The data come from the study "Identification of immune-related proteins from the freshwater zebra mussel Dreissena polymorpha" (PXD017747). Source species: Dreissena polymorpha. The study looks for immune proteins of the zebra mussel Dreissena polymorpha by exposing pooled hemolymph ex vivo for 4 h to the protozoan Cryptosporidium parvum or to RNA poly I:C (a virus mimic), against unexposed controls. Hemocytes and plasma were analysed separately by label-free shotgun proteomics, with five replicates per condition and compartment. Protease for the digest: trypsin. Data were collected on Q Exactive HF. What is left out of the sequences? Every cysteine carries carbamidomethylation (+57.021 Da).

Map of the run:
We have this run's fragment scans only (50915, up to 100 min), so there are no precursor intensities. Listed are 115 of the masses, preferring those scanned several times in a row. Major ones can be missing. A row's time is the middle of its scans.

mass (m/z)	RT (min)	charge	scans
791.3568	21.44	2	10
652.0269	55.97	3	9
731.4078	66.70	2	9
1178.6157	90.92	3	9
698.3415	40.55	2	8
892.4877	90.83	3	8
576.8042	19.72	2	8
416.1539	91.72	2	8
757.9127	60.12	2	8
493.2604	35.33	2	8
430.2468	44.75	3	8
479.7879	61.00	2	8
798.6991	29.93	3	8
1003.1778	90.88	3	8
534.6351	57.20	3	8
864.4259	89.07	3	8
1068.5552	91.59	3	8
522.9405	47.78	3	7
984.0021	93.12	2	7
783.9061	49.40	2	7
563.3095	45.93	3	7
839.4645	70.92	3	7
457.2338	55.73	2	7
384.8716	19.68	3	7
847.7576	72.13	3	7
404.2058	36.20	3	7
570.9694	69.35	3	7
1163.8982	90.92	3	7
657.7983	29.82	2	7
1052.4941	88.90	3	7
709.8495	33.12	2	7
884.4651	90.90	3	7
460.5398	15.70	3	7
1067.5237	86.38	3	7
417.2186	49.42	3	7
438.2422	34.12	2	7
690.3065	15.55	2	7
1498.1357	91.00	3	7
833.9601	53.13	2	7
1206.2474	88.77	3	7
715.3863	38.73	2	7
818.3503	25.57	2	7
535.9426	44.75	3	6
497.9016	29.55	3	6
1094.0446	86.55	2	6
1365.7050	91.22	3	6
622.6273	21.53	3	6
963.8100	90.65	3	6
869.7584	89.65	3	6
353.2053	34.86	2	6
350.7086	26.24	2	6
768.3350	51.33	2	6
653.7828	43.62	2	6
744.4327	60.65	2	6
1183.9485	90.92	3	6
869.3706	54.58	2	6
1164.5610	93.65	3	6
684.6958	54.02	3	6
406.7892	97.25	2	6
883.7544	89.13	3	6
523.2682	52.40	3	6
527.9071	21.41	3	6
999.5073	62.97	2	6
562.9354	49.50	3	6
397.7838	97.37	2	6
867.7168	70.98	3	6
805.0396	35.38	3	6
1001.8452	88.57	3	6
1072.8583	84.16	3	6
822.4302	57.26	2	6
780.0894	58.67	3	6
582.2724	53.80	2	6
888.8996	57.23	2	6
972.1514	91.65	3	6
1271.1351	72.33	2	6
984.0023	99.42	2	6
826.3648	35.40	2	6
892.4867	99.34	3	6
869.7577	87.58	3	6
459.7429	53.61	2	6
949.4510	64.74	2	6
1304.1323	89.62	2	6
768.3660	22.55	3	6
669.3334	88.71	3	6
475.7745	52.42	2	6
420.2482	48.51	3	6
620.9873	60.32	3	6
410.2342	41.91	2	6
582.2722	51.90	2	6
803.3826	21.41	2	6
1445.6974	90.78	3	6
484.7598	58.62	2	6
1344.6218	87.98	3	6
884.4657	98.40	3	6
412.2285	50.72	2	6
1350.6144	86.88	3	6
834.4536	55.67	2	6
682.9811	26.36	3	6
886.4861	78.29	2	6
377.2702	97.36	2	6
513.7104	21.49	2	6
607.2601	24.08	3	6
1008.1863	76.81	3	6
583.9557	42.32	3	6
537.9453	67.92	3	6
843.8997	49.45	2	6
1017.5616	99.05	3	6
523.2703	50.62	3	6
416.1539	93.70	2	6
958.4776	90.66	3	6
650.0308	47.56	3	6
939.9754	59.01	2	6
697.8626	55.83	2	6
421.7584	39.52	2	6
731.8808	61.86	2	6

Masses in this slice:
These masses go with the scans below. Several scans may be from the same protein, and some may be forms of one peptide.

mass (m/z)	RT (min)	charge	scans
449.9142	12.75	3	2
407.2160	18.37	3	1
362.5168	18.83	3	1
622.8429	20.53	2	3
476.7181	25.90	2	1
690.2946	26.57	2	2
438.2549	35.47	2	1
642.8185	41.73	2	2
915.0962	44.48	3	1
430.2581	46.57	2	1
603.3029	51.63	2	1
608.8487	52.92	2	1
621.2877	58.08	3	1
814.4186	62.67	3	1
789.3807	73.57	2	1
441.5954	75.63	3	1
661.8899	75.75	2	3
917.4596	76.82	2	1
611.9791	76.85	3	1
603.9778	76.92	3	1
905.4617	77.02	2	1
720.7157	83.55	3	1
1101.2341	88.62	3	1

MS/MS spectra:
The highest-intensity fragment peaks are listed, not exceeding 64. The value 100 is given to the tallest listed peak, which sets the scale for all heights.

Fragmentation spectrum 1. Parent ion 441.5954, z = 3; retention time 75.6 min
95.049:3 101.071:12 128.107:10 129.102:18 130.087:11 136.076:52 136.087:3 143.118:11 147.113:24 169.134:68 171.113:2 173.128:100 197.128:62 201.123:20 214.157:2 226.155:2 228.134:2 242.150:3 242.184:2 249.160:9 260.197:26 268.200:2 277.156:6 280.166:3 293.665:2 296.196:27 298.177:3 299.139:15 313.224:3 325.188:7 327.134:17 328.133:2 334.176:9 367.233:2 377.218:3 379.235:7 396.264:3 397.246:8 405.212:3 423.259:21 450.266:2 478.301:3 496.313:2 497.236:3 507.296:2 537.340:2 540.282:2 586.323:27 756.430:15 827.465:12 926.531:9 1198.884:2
What each peak is:
* 129.102 = y1-H2O
* 130.087 = y1-NH3
* 136.076 = immonium Y
* 143.118 = internal-VA-CO
* 147.113 = y1
* 169.134 = internal-VP-CO
* 171.113 = internal-VA
* 173.128 = a2
* 197.128 = internal-VP
* 201.123 = b2
* 228.134 = internal-VAG
* 242.150 = internal-AGL
* 249.160 = internal-LY-CO
* 260.197 = y2
* 277.156 = internal-LY
* 280.166 = b3-H2O
* 293.665 = y4(2+)
* 296.196 = internal-VPV
* 298.177 = b3
* 299.139 = internal-YY-CO
* 327.134 = internal-YY
* 334.176 = internal-GLY
* 367.233 = internal-PVVA
* 379.235 = b4-H2O
* 397.246 = b4
* 405.212 = internal-AGLY
* 423.259 = y3
* 478.301 = b5-H2O
* 496.313 = b5
* 497.236 = internal-GLYY
* 537.340 = internal-PVVAGL
* 586.323 = y4
* 756.430 = y6
* 827.465 = y7
* 926.531 = y8
Best hit: TVPVVAGLYYLK
Confidence: 99%
From: Uncharacterized protein (DPMN_069854, A0A9D3Z1Y8)

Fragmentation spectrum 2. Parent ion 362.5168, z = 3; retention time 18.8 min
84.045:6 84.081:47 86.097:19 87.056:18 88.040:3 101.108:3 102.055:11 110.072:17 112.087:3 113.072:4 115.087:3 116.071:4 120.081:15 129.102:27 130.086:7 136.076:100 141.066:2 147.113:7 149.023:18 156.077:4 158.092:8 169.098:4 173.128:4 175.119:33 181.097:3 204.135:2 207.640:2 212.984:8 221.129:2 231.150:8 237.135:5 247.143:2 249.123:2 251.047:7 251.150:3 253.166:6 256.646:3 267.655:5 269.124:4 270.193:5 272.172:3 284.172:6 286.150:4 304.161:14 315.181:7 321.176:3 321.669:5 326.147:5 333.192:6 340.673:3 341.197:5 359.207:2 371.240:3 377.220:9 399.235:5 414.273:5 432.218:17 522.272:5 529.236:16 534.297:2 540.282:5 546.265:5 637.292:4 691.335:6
What each peak is:
* 84.045 = immonium E-H2O
* 84.081 = immonium K-NH3
* 87.056 = immonium N
* 101.108 = a1
* 102.055 = immonium E
* 112.087 = immonium R-NH3
* 120.081 = immonium F
* 136.076 = immonium Y
* 158.092 = y1-NH3
* 175.119 = y1
* 181.097 = y3(2+)
* 221.129 = internal-TF-CO
* 249.123 = internal-TF
* 286.150 = y2-H2O
* 304.161 = y2
* 359.207 = b3-H2O
* 377.220 = b3
* 432.218 = y4
* 522.272 = b4-H2O
* 529.236 = y5-NH3
* 540.282 = b4
* 546.265 = y5
* 637.292 = b5-NH3
Best hit: KTFYNAGER
Confidence: 99%
From: Sushi domain-containing protein (DPMN_150157, A0A9D4FFV8)

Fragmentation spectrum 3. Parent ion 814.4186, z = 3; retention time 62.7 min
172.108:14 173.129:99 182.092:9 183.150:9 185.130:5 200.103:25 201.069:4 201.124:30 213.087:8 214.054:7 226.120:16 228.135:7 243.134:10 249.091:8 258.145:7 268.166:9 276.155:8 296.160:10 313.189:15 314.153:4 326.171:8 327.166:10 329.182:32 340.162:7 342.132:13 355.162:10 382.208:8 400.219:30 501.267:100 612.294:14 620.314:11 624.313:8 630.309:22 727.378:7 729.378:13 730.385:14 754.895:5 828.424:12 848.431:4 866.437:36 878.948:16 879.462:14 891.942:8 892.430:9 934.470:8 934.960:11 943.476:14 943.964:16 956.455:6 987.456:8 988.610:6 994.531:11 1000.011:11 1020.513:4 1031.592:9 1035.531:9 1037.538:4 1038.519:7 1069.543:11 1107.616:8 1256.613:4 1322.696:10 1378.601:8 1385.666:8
What each peak is:
* 185.130 = b2
* 258.145 = y2-H2O
* 276.155 = y2
* 382.208 = b4-H2O
* 400.219 = b4
* 892.430 = y14(2+)
* 1256.613 = y10
Best hit: IANTVTGN(deam)KQRVLSEFEEFEK selected as M+1
Confidence: 25%
Could also be: IANTVTGNKQRVLSEFEEFEK selected as M+2, 20%; IANTVTGNKQ(deam)RVLSEFEEFEK selected as M+1, 5%
The 1 Da shift has two readings: isotope or deamidation.
From: UTP--glucose-1-phosphate uridylyltransferase (DPMN_088447, A0A9D4QXW2), if the peptide is right

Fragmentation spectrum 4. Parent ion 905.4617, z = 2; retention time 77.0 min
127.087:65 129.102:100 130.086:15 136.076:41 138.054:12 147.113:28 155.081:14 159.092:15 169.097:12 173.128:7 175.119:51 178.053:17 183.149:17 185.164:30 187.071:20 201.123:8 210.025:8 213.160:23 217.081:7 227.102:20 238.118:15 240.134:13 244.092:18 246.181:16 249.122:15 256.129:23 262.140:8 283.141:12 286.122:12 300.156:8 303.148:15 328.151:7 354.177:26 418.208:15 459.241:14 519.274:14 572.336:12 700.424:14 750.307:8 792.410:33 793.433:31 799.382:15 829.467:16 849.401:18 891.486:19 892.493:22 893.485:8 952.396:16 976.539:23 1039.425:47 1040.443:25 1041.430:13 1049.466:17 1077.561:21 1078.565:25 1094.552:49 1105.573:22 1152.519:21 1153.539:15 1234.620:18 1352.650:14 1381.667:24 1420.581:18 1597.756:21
What each peak is:
* 175.119 = y1
* 185.164 = a2
* 213.160 = b2
* 459.241 = y3
* 572.336 = y4
* 700.424 = y5
* 799.382 = y12(2+)
* 829.467 = y6
* 976.539 = y7
* 1105.573 = y8
* 1234.620 = y9
* 1381.667 = y10
* 1597.756 = y12
Best hit: VLSEFEEFEKLFHR
Confidence: 99%
From: UTP--glucose-1-phosphate uridylyltransferase (DPMN_088447, A0A9D4QXW2)

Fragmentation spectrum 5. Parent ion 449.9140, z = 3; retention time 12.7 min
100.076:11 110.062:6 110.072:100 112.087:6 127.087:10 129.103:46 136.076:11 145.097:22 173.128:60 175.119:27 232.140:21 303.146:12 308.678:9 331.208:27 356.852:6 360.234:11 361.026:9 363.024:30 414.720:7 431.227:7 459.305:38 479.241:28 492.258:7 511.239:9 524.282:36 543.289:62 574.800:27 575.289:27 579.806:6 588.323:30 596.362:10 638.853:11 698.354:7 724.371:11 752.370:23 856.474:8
What each peak is:
* 110.072 = immonium H
* 112.087 = immonium R-NH3
* 129.103 = y1-H2O
* 136.076 = immonium Y
* 145.097 = a2
* 360.234 = y3
* 459.305 = y4
* 492.258 = b4
* 579.806 = y9-NH3(2+)
* 588.323 = y9(2+)
* 596.362 = y5
* 638.853 = y10(2+)
* 724.371 = a6
* 752.370 = b6
* 856.474 = y7
Best hit: ATYRPYHVGRK
Confidence: 99%
From: Sushi domain-containing protein (DPMN_150157, A0A9D4FFV8)

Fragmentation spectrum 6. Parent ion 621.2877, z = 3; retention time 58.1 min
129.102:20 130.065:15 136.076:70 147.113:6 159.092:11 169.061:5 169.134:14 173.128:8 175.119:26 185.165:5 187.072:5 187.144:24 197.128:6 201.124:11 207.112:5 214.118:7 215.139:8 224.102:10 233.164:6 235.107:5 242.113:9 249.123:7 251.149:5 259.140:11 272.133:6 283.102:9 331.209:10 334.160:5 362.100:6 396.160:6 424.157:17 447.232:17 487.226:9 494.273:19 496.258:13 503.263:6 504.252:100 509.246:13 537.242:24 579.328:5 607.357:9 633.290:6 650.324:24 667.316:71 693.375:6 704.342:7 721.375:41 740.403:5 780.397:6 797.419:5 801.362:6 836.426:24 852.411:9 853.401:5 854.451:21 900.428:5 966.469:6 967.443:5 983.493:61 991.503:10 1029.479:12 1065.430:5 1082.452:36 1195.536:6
What each peak is:
* 136.076 = immonium Y
* 175.119 = y1
* 251.149 = internal-HI
* 272.133 = y2-NH3
* 334.160 = y6(2+)
* 362.100 = internal-MDD
* 396.160 = a4
* 424.157 = b4
* 447.232 = y4
* 487.226 = y5-NH3
* 504.252 = y5
* 509.246 = a5
* 537.242 = b5
* 633.290 = b6-NH3
* 650.324 = b6
* 667.316 = y6
* 704.342 = b7-NH3
* 721.375 = b7
* 780.397 = y7
* 852.411 = b8
* 967.443 = b9
* 1065.430 = b10-NH3
* 1082.452 = b10
* 1195.536 = b11
Best hit: NGDHILAMDDLYGGTNR
Confidence: 99%
From: cystathionine gamma-lyase (DPMN_174791, A0A9D4E7T7)

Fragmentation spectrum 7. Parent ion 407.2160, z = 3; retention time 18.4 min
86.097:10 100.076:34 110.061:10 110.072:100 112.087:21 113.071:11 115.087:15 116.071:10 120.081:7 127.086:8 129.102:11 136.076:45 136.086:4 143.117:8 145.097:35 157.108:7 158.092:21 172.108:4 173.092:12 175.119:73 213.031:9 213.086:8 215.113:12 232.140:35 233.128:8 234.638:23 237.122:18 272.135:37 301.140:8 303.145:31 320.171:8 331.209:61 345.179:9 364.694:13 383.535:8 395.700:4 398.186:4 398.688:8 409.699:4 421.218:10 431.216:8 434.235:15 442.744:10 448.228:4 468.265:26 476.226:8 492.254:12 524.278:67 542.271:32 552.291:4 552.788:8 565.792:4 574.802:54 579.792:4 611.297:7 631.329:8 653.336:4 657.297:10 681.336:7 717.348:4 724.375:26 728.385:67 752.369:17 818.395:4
Relative to scan 5, the neutral mass is about 128.09 Da lighter. Recurring here: that scan's b4 and b6. Shifted by that mass, divided by the ion's charge: that scan's y3 to 232.140 (y2 here), y4 to 331.209 (y3 here), y5 to 468.265 (y4 here), y7 to 728.385 (y6 here), y9(2+) to 524.278 (y8(2+) here).
What each peak is:
* 110.072 = immonium H
* 112.087 = immonium R-NH3
* 136.076 = immonium Y
* 145.097 = a2
* 157.108 = y1-H2O
* 158.092 = y1-NH3
* 173.092 = b2
* 175.119 = y1
* 215.113 = y2-NH3
* 232.140 = y2
* 234.638 = y4(2+)
* 320.171 = internal-YR
* 331.209 = y3
* 364.694 = y6(2+)
* 383.535 = y9(3+)
* 421.218 = internal-TYR
* 434.235 = y7-NH3(2+)
* 442.744 = y7(2+)
* 468.265 = y4
* 492.254 = b4
* 524.278 = y8(2+)
* 565.792 = y9-H2O(2+)
* 574.802 = y9(2+)
* 631.329 = y5
* 724.375 = a6
* 728.385 = y6
* 752.369 = b6
Best hit: ATYRPYHVGR
Confidence: 99%
From: Sushi domain-containing protein (DPMN_150157, A0A9D4FFV8)

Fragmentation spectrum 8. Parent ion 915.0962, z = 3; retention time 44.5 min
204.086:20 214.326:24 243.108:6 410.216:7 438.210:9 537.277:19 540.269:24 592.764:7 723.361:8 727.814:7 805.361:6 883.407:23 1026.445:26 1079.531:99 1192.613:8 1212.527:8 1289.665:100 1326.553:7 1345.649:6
What each peak is:
* 243.108 = internal-NQ
* 410.216 = a4
* 438.210 = b4
* 537.277 = b5
* 540.269 = y8(2+)
* 727.814 = b13(2+)
* 883.407 = y6
* 1026.445 = b10
* 1079.531 = y8
* 1192.613 = y9
* 1212.527 = b11
* 1289.665 = y10
* 1326.553 = b12
Best hit: VSNHVCSAGNWNQPLPVCQEYKR
Confidence: 90%
From: Sushi domain-containing protein (DPMN_150157, A0A9D4FFV8)

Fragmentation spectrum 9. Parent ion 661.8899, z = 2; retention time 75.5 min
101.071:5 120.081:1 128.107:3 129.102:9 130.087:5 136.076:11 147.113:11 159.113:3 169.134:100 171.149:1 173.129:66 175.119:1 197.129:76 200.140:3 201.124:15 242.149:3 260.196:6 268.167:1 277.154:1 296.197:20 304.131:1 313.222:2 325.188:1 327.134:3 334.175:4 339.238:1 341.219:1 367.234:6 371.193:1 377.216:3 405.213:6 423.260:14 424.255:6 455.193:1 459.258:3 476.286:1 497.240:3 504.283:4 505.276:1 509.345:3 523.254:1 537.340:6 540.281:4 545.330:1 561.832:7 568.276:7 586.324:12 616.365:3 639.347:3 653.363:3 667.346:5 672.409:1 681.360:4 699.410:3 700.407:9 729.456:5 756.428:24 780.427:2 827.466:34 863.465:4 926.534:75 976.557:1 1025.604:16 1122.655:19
The same neutral mass as scan 1, at another charge and at about the same time. Shared peaks include scan 1's b2, y1, y2, y3, y4, y6, y7 and y8.
What each peak is:
* 129.102 = y1-H2O
* 130.087 = y1-NH3
* 136.076 = immonium Y
* 147.113 = y1
* 169.134 = internal-VP-CO
* 173.129 = a2
* 197.129 = internal-VP
* 201.124 = b2
* 242.149 = internal-AGL
* 260.196 = y2
* 277.154 = internal-LY
* 296.197 = internal-VPV
* 327.134 = internal-YY
* 334.175 = internal-GLY
* 341.219 = internal-VAGL
* 367.234 = internal-PVVA
* 405.213 = internal-AGLY
* 423.260 = y3
* 424.255 = internal-PVVAG
* 497.240 = internal-GLYY
* 537.340 = internal-PVVAGL
* 561.832 = y10(2+)
* 586.324 = y4
* 699.410 = y5
* 756.428 = y6
* 827.466 = y7
* 926.534 = y8
* 1025.604 = y9
* 1122.655 = y10
Best hit: TVPVVAGLYYLK
Confidence: 99%
From: Uncharacterized protein (DPMN_069854, A0A9D3Z1Y8)

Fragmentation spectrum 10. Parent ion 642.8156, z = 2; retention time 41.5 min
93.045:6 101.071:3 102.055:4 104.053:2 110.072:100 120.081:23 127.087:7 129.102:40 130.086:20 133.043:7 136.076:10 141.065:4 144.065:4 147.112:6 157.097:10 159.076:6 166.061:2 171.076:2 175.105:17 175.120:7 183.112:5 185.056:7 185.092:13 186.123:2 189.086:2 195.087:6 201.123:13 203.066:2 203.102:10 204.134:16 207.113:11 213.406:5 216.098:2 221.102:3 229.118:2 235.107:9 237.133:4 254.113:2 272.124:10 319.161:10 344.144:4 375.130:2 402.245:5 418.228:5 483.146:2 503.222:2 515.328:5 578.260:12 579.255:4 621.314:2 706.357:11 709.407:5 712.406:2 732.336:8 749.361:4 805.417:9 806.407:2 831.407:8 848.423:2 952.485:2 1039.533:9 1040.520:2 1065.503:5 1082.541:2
What each peak is:
* 120.081 = immonium F
* 129.102 = y1-H2O
* 130.086 = y1-NH3
* 133.043 = immonium C(cam)
* 147.112 = y1
* 175.105 = a2
* 185.092 = b2-H2O
* 186.123 = y2-H2O
* 203.102 = b2
* 204.134 = y2
* 272.124 = b3-H2O
* 319.161 = y3
* 375.130 = internal-CVD
* 418.228 = y4
* 578.260 = y5
* 732.336 = y6-NH3
* 749.361 = y6
* 831.407 = y7-NH3
* 848.423 = y7
* 1065.503 = y9-NH3
* 1082.541 = y9
Best hit: TTSFVK(carb)CVDGK
Confidence: 90%
From: Sushi domain-containing protein (DPMN_150157, A0A9D4FFV8)

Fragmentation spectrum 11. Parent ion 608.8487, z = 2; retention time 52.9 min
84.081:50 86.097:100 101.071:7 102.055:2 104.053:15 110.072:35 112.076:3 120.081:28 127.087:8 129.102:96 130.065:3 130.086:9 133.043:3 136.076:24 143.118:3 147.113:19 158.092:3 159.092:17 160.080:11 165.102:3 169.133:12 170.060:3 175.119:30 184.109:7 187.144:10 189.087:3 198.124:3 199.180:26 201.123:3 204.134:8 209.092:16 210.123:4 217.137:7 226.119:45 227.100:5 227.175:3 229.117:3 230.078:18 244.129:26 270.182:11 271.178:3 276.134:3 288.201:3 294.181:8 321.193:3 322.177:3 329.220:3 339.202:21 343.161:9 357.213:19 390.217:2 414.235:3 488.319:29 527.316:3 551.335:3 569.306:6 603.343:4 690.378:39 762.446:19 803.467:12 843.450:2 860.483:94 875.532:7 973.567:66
What each peak is:
* 84.081 = immonium K-NH3
* 86.097 = immonium L/I
* 158.092 = y1-NH3
* 175.119 = y1
* 199.180 = internal-LI-CO
* 201.123 = internal-IS
* 226.119 = b2-H2O
* 227.100 = b2-NH3
* 227.175 = internal-LI
* 244.129 = b2
* 271.178 = y2-NH3
* 288.201 = y2
* 329.220 = a3
* 339.202 = b3-H2O
* 357.213 = b3
* 414.235 = b4
* 488.319 = y4
* 527.316 = b5
* 551.335 = y10(2+)
* 603.343 = y5
* 690.378 = y6
* 803.467 = y7
* 843.450 = y8-NH3
* 860.483 = y8
* 973.567 = y9
Best hit: DKLGISDSLIR
Confidence: 99%
From: cystathionine gamma-lyase (DPMN_174791, A0A9D4E7T7)

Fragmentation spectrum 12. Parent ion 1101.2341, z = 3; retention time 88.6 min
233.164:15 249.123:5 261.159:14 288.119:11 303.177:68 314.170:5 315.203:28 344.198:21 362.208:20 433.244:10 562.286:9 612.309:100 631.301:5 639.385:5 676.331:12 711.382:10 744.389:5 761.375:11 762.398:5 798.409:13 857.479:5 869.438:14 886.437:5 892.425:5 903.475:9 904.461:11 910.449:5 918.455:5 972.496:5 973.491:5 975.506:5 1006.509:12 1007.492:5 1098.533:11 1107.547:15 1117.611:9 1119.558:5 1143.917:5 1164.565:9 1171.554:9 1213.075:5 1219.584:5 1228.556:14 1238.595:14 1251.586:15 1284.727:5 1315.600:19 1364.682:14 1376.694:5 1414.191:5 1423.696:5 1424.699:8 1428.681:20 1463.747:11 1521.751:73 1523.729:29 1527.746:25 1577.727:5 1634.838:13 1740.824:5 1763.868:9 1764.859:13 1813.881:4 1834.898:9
What each peak is:
* 233.164 = a2
* 249.123 = y4-H2O(2+)
* 261.159 = b2
* 288.119 = internal-AES
* 303.177 = y2
* 314.170 = internal-LAE
* 344.198 = b3-H2O
* 362.208 = b3
* 433.244 = internal-FTLA
* 612.309 = y5
* 711.382 = y6
* 744.389 = b7-H2O
* 761.375 = y14(2+)
* 762.398 = b7
* 798.409 = y7
* 857.479 = b8-H2O
* 869.438 = y8
* 1006.509 = y9
* 1107.547 = y10
* 1213.075 = y23(2+)
* 1238.595 = y11
* 1424.699 = y13
* 1521.751 = y14
* 1634.838 = y15
* 1763.868 = y16
* 1764.859 = y16 M+1
* 1834.898 = y17
Best hit: IFTLAESLGGFESLAELPSVMTHASVPPDQR selected as M+2
Confidence: 99%
From: cystathionine gamma-lyase (DPMN_174791, A0A9D4E7T7)

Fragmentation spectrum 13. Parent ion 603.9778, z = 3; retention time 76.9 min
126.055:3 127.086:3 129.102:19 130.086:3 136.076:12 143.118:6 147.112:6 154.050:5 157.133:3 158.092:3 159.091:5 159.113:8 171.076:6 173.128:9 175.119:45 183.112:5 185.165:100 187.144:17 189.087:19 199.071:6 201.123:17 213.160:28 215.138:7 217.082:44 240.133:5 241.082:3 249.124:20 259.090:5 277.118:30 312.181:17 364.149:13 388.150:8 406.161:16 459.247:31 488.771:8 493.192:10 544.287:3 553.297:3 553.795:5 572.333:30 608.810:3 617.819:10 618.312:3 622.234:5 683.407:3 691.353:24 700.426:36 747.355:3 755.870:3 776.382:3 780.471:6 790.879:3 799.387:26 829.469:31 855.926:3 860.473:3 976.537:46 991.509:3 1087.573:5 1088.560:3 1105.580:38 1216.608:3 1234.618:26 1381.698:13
The same neutral mass as scan 4, at another charge and at about the same time. Recurring here: that scan's y3, y4, y5, y6, y7, y8, y9 and y12(2+).
What each peak is:
* 158.092 = y1-NH3
* 173.128 = internal-LS-CO
* 175.119 = y1
* 183.112 = internal-LS-H2O
* 185.165 = a2
* 189.087 = internal-SE-CO
* 199.071 = internal-SE-H2O
* 201.123 = internal-LS
* 213.160 = b2
* 217.082 = internal-SE
* 249.124 = internal-EF-CO
* 277.118 = internal-EF
* 312.181 = y2
* 364.149 = internal-SEF
* 388.150 = internal-EFE-H2O
* 406.161 = internal-EFE
* 459.247 = y3
* 488.771 = y7(2+)
* 493.192 = internal-SEFE
* 544.287 = y8-H2O(2+)
* 553.297 = y8(2+)
* 572.333 = y4
* 608.810 = y9-H2O(2+)
* 617.819 = y9(2+)
* 683.407 = y5-NH3
* 691.353 = y10(2+)
* 700.426 = y5
* 747.355 = y11-NH3(2+)
* 755.870 = y11(2+)
* 790.879 = y12-NH3(2+)
* 799.387 = y12(2+)
* 829.469 = y6
* 855.926 = y13(2+)
* 976.537 = y7
* 1087.573 = y8-H2O
* 1088.560 = y8-NH3
* 1105.580 = y8
* 1216.608 = y9-H2O
* 1234.618 = y9
* 1381.698 = y10
Best hit: VLSEFEEFEKLFHR
Confidence: 99%
From: UTP--glucose-1-phosphate uridylyltransferase (DPMN_088447, A0A9D4QXW2)

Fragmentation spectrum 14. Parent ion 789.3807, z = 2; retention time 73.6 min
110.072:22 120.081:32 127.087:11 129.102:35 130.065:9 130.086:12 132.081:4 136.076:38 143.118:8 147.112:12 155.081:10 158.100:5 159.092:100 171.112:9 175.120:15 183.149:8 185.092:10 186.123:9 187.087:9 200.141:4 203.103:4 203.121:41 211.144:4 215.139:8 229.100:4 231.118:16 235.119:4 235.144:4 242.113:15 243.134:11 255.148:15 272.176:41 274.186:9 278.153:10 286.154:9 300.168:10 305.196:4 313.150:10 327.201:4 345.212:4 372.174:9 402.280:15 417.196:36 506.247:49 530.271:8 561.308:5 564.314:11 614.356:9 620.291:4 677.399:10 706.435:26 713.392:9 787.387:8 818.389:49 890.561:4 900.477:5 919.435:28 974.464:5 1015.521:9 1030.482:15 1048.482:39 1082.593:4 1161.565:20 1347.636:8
What each peak is:
* 129.102 = y1-H2O
* 130.086 = y1-NH3
* 147.112 = y1
* 159.092 = immonium W
* 203.121 = a2
* 215.139 = internal-IE-CO
* 229.100 = internal-PM
* 231.118 = b2
* 243.134 = internal-IE
* 272.176 = internal-WI-CO
* 278.153 = y2
* 286.154 = internal-VW
* 300.168 = internal-WI
* 313.150 = internal-PTN
* 417.196 = b3
* 506.247 = y4
* 620.291 = y5
* 818.389 = y7
* 919.435 = y8
* 1030.482 = y9-H2O
* 1048.482 = y9
* 1161.565 = y10
* 1347.636 = y11
Best hit: MVWIETPTNPMMK
Confidence: 99%
From: cystathionine gamma-lyase (DPMN_174791, A0A9D4E7T7)

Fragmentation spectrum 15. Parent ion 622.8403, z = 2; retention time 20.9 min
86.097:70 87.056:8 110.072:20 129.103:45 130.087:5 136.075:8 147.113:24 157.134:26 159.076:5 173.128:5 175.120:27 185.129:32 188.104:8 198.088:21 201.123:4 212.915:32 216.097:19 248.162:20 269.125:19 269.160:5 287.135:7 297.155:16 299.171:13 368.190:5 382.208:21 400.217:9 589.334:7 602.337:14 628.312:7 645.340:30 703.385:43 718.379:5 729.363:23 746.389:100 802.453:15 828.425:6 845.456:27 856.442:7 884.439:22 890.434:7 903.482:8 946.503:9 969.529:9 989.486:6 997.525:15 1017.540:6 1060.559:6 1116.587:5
What each peak is:
* 86.097 = immonium L/I
* 87.056 = immonium N
* 157.134 = a2
* 159.076 = internal-TG
* 173.128 = internal-TV-CO
* 175.120 = y1
* 185.129 = b2
* 188.104 = internal-NT-CO
* 198.088 = internal-NT-H2O
* 201.123 = internal-TV
* 216.097 = internal-NT
* 269.125 = internal-ANT-H2O
* 287.135 = internal-ANT
* 299.171 = b3
* 382.208 = b4-H2O
* 400.217 = b4
* 628.312 = y5-NH3
* 645.340 = y5
* 729.363 = y6-NH3
* 746.389 = y6
* 828.425 = y7-NH3
* 845.456 = y7
* 946.503 = y8
* 1060.559 = y9
Best hit: IANTVTGNK(carb)QR
Confidence: 85%
From: UTP--glucose-1-phosphate uridylyltransferase (DPMN_088447, A0A9D4QXW2)

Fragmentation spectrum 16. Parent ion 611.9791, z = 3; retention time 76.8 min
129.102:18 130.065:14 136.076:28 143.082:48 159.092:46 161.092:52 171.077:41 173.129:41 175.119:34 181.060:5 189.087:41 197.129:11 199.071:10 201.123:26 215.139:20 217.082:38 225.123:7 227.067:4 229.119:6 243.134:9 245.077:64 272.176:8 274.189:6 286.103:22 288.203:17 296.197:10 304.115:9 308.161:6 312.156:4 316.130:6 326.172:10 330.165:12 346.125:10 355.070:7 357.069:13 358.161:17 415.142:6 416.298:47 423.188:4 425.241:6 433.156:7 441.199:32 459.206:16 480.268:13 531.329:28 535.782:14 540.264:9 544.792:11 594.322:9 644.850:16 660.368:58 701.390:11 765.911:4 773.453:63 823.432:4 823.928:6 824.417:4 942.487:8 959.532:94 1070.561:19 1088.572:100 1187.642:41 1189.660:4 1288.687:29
What each peak is:
* 159.092 = immonium W
* 161.092 = a2
* 171.077 = b2-H2O
* 173.129 = internal-TV-CO
* 175.119 = y1
* 189.087 = b2
* 197.129 = internal-LT-H2O
* 199.071 = internal-TD-H2O
* 201.123 = internal-TV
* 215.139 = internal-LT
* 217.082 = internal-TD
* 225.123 = internal-EL-H2O
* 227.067 = internal-DE-H2O
* 229.119 = internal-VE
* 243.134 = internal-EL
* 245.077 = internal-DE
* 286.103 = b3-H2O
* 288.203 = y2
* 304.115 = b3
* 312.156 = internal-TVE-H2O
* 316.130 = internal-EW
* 330.165 = internal-TVE
* 346.125 = internal-TDE
* 358.161 = internal-DEL
* 415.142 = b4-H2O
* 416.298 = y3
* 433.156 = b4
* 459.206 = internal-TDEL
* 480.268 = y7(2+)
* 531.329 = y4
* 535.782 = y8-H2O(2+)
* 544.792 = y8(2+)
* 594.322 = y9(2+)
* 644.850 = y10(2+)
* 660.368 = y5
* 701.390 = y11(2+)
* 765.911 = y12(2+)
* 773.453 = y6
* 823.432 = y13(2+)
* 823.928 = y13(2+) M+1
* 959.532 = y7
* 1070.561 = y8-H2O
* 1088.572 = y8
* 1187.642 = y9
* 1288.687 = y10
Best hit: STDELTVEWLEDKLR
Confidence: 99%
From: ADF-H domain-containing protein (DPMN_095697, A0A9D4L6Z7)

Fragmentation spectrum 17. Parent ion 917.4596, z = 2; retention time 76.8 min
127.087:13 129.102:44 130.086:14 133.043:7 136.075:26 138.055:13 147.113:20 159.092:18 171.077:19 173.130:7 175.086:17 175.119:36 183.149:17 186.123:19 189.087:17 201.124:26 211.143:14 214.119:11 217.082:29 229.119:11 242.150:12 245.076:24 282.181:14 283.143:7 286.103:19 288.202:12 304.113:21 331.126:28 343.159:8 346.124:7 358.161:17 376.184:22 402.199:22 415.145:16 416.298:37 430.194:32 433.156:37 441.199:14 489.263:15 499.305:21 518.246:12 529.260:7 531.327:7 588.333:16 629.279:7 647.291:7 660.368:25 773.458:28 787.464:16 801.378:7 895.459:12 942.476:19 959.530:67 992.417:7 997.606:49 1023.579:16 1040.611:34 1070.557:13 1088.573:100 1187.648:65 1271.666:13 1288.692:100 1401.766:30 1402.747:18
Same neutral mass as scan 16, at another charge and at about the same time. The peaks in common include that scan's y3, y4, y5, y6, y7, y8, y9 and y10.
What each peak is:
* 159.092 = immonium W
* 171.077 = b2-H2O
* 173.130 = internal-TV-CO
* 175.119 = y1
* 189.087 = b2
* 201.124 = internal-TV
* 217.082 = internal-TD
* 229.119 = internal-VE
* 245.076 = internal-DE
* 286.103 = b3-H2O
* 288.202 = y2
* 304.113 = b3
* 346.124 = internal-TDE
* 358.161 = internal-DEL
* 415.145 = b4-H2O
* 416.298 = y3
* 433.156 = b4
* 531.327 = y4
* 629.279 = b6-H2O
* 647.291 = b6
* 660.368 = y5
* 773.458 = y6
* 959.530 = y7
* 1070.557 = y8-H2O
* 1088.573 = y8
* 1187.648 = y9
* 1271.666 = y10-NH3
* 1288.692 = y10
* 1401.766 = y11
Best hit: STDELTVEWLEDKLR
Confidence: 90%
From: ADF-H domain-containing protein (DPMN_095697, A0A9D4L6Z7)

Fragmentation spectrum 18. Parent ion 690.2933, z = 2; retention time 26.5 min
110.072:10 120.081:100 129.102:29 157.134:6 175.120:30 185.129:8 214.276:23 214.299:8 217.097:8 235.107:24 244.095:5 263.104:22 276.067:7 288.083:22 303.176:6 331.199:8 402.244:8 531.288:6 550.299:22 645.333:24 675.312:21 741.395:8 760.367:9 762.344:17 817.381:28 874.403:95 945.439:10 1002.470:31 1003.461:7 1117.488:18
What each peak is: -
Best hit: no peptide assigned

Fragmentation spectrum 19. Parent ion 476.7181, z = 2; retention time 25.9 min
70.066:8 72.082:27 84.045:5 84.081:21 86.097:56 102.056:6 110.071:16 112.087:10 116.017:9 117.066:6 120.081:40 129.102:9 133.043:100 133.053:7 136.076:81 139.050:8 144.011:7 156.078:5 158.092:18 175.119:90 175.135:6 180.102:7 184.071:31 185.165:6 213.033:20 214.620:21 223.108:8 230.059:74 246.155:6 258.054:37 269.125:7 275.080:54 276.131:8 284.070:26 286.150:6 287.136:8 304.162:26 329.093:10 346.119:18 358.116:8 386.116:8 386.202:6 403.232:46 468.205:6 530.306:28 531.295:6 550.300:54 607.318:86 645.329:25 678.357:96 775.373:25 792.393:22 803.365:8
What each peak is:
* 72.082 = immonium V
* 84.045 = immonium E-H2O
* 102.056 = immonium E
* 112.087 = immonium R-NH3
* 120.081 = immonium F
* 133.043 = a1
* 158.092 = y1-NH3
* 175.119 = y1
* 258.054 = b2-NH3
* 275.080 = b2
* 286.150 = y2-H2O
* 287.136 = y2-NH3
* 304.162 = y2
* 329.093 = b3-NH3
* 346.119 = b3
* 386.116 = b4-NH3
* 386.202 = y3-NH3
* 403.232 = y3
* 468.205 = prec-NH3(2+)
* 550.300 = y4
* 607.318 = y5
* 678.357 = y6
* 775.373 = y7-NH3
* 792.393 = y7
Best hit: CNAGFVER
Confidence: 99%
From: Sushi domain-containing protein (DPMN_150157, A0A9D4FFV8)

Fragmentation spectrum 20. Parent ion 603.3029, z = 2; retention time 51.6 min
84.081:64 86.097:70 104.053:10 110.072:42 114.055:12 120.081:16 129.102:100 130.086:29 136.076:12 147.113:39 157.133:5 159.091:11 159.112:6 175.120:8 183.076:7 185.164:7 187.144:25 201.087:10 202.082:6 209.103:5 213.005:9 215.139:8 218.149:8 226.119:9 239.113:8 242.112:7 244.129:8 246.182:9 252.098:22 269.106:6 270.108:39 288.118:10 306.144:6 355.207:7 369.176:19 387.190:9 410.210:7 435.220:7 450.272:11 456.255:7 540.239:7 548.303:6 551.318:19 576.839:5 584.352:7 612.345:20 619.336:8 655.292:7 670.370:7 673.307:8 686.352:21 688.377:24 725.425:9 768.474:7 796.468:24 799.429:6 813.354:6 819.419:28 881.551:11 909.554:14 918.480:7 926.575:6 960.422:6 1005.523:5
What each peak is:
* 84.081 = immonium K-NH3
* 104.053 = immonium M
* 110.072 = immonium H
* 114.055 = b1
* 120.081 = immonium F
* 129.102 = y1-H2O
* 130.086 = y1-NH3
* 147.113 = y1
* 183.076 = b2-H2O
* 201.087 = b2
* 246.182 = y2
* 270.108 = b3-H2O
* 288.118 = b3
* 306.144 = internal-TGF
* 369.176 = b4-H2O
* 387.190 = b4
* 410.210 = y7(2+)
* 450.272 = y4
* 551.318 = y5
* 655.292 = b6
* 670.370 = y6-H2O
* 688.377 = y6
* 813.354 = b8
* 819.419 = y7
* 918.480 = y8
* 960.422 = b9
* 1005.523 = y9
Best hit: (ac)-ASSVMHTGFVK
Confidence: 99%
From: UTP--glucose-1-phosphate uridylyltransferase (DPMN_088447, A0A9D4QXW2)

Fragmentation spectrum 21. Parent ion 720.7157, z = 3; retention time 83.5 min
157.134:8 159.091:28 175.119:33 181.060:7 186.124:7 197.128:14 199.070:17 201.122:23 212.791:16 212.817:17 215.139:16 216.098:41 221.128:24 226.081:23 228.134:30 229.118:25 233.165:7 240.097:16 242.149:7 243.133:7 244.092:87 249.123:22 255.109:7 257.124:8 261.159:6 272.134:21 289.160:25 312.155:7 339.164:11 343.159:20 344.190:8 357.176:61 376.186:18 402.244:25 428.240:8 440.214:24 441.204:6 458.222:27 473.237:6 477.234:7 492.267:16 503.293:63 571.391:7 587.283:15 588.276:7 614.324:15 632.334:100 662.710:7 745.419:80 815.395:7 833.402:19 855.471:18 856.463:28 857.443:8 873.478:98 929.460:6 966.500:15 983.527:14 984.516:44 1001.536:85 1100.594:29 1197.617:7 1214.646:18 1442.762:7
What each peak is:
* 175.119 = y1
* 197.128 = internal-LT-H2O
* 201.122 = internal-LD-CO
* 215.139 = internal-LT
* 216.098 = a2
* 221.128 = internal-TF-CO
* 226.081 = b2-H2O
* 228.134 = internal-LN
* 229.118 = internal-LD
* 233.165 = internal-FL-CO
* 242.149 = internal-QI
* 243.133 = internal-EL
* 244.092 = b2
* 249.123 = internal-TF
* 257.124 = internal-QQ
* 261.159 = internal-FL
* 272.134 = y2-NH3
* 289.160 = y2
* 339.164 = b3-H2O
* 343.159 = internal-DLN
* 357.176 = b3
* 376.186 = internal-FLD
* 402.244 = y3
* 428.240 = y7-H2O(2+)
* 440.214 = b4-H2O
* 458.222 = b4
* 477.234 = internal-TFLD
* 492.267 = y8-H2O(2+)
* 503.293 = y4
* 587.283 = b5-H2O
* 614.324 = y5-H2O
* 632.334 = y5
* 745.419 = y6
* 815.395 = b7-H2O
* 833.402 = b7
* 855.471 = y7-H2O
* 873.478 = y7
* 929.460 = b8-NH3
* 983.527 = y8-H2O
* 984.516 = y8-NH3
* 1001.536 = y8
* 1100.594 = y9
* 1197.617 = y10-NH3
* 1214.646 = y10
* 1442.762 = y12
Best hit: NELTFLDLNVQQIETLNR
Confidence: 99%
From: UTP--glucose-1-phosphate uridylyltransferase (DPMN_088447, A0A9D4QXW2)

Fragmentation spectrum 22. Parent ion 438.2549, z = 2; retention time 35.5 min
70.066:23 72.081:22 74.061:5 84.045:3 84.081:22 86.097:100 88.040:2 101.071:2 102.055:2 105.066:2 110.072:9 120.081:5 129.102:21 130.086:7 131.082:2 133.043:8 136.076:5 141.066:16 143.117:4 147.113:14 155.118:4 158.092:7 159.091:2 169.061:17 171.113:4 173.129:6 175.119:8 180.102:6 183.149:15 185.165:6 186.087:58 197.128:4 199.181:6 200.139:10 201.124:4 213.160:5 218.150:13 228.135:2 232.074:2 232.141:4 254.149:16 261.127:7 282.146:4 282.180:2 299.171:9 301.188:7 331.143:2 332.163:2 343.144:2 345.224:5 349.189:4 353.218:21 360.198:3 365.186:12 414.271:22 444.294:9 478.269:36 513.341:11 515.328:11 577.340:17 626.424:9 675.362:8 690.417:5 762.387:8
What each peak is:
* 72.081 = immonium V
* 84.081 = immonium K-NH3
* 86.097 = immonium L/I
* 129.102 = y1-H2O
* 130.086 = y1-NH3
* 147.113 = y1
* 158.092 = a2
* 169.061 = b2-NH3
* 185.165 = internal-LV-CO
* 186.087 = b2
* 200.139 = y2-H2O
* 201.124 = y2-NH3
* 213.160 = internal-LV
* 218.150 = y2
* 228.135 = internal-NL
* 261.127 = internal-LM(ox)
* 282.146 = b3-NH3
* 299.171 = b3
* 301.188 = y3-CH4SO
* 332.163 = internal-LM(ox)A
* 360.198 = internal-VLM(ox)
* 365.186 = y3
* 414.271 = y4-CH4SO
* 478.269 = y4
* 513.341 = y5-CH4SO
* 577.340 = y5
* 626.424 = y6-CH4SO
* 690.417 = y6
Best hit: ANLVLM(ox)AK
Confidence: 99%
From: 14-3-3 domain-containing protein (DPMN_086258, A0A9D3YH81)
Looks chimeric with: LSCAVIGR/2 at m/z 438.24, with y1 175.119, y2 232.141, y3 345.224, y4 444.294, y5 515.328, y6 675.362, y7 762.387

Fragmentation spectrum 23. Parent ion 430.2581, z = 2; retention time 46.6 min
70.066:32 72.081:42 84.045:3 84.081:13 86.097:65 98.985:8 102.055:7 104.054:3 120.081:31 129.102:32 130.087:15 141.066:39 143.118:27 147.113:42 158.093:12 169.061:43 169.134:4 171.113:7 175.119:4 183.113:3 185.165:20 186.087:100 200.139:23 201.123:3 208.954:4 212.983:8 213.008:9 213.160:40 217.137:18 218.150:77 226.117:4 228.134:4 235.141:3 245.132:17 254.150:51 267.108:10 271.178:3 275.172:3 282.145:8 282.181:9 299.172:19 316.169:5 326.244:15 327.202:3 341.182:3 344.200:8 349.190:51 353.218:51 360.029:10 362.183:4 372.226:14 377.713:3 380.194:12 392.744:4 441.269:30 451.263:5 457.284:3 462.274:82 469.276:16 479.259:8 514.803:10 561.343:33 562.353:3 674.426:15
Relative to scan 22, the neutral mass is about 15.99 Da lighter. The peaks in common include scan 22's b2, b3, y1 and y2. Moved by the same mass: scan 22's y3 to 349.190, y4 to 462.274, y5 to 561.343, y6 to 674.426.
What each peak is:
* 72.081 = immonium V
* 84.081 = immonium K-NH3
* 86.097 = immonium L/I
* 104.054 = immonium M
* 129.102 = y1-H2O
* 130.087 = y1-NH3
* 147.113 = y1
* 158.093 = a2
* 169.061 = b2-NH3
* 185.165 = internal-LV-CO
* 186.087 = b2
* 200.139 = y2-H2O
* 201.123 = y2-NH3
* 213.160 = internal-LV
* 217.137 = internal-LM-CO
* 218.150 = y2
* 228.134 = internal-NL
* 245.132 = internal-LM
* 271.178 = a3
* 282.145 = b3-NH3
* 299.172 = b3
* 316.169 = internal-LMA
* 326.244 = internal-LVL
* 327.202 = internal-NLV
* 344.200 = internal-VLM
* 349.190 = y3
* 457.284 = internal-LVLM
* 462.274 = y4
* 561.343 = y5
* 674.426 = y6
Best hit: ANLVLMAK
Confidence: 99%
From: 14-3-3 domain-containing protein (DPMN_086258, A0A9D3YH81)
Looks chimeric with: EHIVVELPPGAK/3 at m/z 430.25, with b2 267.108, y3 275.172, y4 372.226, b3 380.194, y5 469.276, b4 479.259

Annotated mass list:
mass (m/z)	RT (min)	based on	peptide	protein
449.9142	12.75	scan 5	ATYRPYHVGRK	Sushi domain-containing protein (A0A9D4FFV8)
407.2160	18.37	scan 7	ATYRPYHVGR	Sushi domain-containing protein (A0A9D4FFV8)
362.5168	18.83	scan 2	KTFYNAGER	Sushi domain-containing protein (A0A9D4FFV8)
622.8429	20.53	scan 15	IANTVTGNK(carb)QR	UTP--glucose-1-phosphate uridylyltransferase (A0A9D4QXW2)
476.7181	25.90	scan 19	CNAGFVER	Sushi domain-containing protein (A0A9D4FFV8)
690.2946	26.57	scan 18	unknown	-
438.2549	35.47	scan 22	ANLVLM(ox)AK	14-3-3 domain-containing protein (A0A9D3YH81)
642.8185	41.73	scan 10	TTSFVK(carb)CVDGK	Sushi domain-containing protein (A0A9D4FFV8)
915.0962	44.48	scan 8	VSNHVCSAGNWNQPLPVCQEYKR	Sushi domain-containing protein (A0A9D4FFV8)
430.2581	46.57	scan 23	ANLVLMAK	14-3-3 domain-containing protein (A0A9D3YH81)
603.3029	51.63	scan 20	(ac)-ASSVMHTGFVK	UTP--glucose-1-phosphate uridylyltransferase (A0A9D4QXW2)
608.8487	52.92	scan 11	DKLGISDSLIR	cystathionine gamma-lyase (A0A9D4E7T7)
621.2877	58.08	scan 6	NGDHILAMDDLYGGTNR	cystathionine gamma-lyase (A0A9D4E7T7)
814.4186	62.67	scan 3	IANTVTGN(deam)KQRVLSEFEEFEK selected as M+1 (only a guess)	UTP--glucose-1-phosphate uridylyltransferase (A0A9D4QXW2), if the peptide is right
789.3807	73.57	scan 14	MVWIETPTNPMMK	cystathionine gamma-lyase (A0A9D4E7T7)
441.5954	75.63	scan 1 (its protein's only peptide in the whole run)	TVPVVAGLYYLK	Uncharacterized protein (A0A9D3Z1Y8) (rests on one peptide)
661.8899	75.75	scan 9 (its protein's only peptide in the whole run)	TVPVVAGLYYLK	Uncharacterized protein (A0A9D3Z1Y8) (rests on one peptide)
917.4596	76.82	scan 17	STDELTVEWLEDKLR	ADF-H domain-containing protein (A0A9D4L6Z7)
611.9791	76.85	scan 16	STDELTVEWLEDKLR	ADF-H domain-containing protein (A0A9D4L6Z7)
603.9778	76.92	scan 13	VLSEFEEFEKLFHR	UTP--glucose-1-phosphate uridylyltransferase (A0A9D4QXW2)
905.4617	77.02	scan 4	VLSEFEEFEKLFHR	UTP--glucose-1-phosphate uridylyltransferase (A0A9D4QXW2)
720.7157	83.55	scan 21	NELTFLDLNVQQIETLNR	UTP--glucose-1-phosphate uridylyltransferase (A0A9D4QXW2)
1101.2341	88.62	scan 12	IFTLAESLGGFESLAELPSVMTHASVPPDQR selected as M+2	cystathionine gamma-lyase (A0A9D4E7T7)

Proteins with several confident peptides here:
- Scans 2, 5, 7, 8, 10 and 19: 6 peptides of Sushi domain-containing protein (DPMN_150157, A0A9D4FFV8). These scans cover residues 31-49, 72-94, 290-297 and 299-309 of its 500 residues.
- Scans 4, 13, 15, 20 and 21: 4 peptides of UTP--glucose-1-phosphate uridylyltransferase (DPMN_088447, A0A9D4QXW2). These scans cover residues 2-12, 42-66 and 134-151 of its 603 residues. Scan 3 may belong here too.
- Scans 6, 11, 12 and 14: 4 peptides of cystathionine gamma-lyase (DPMN_174791, A0A9D4E7T7). These scans cover residues 95-111, 145-157 and 328-369 of its 395 residues.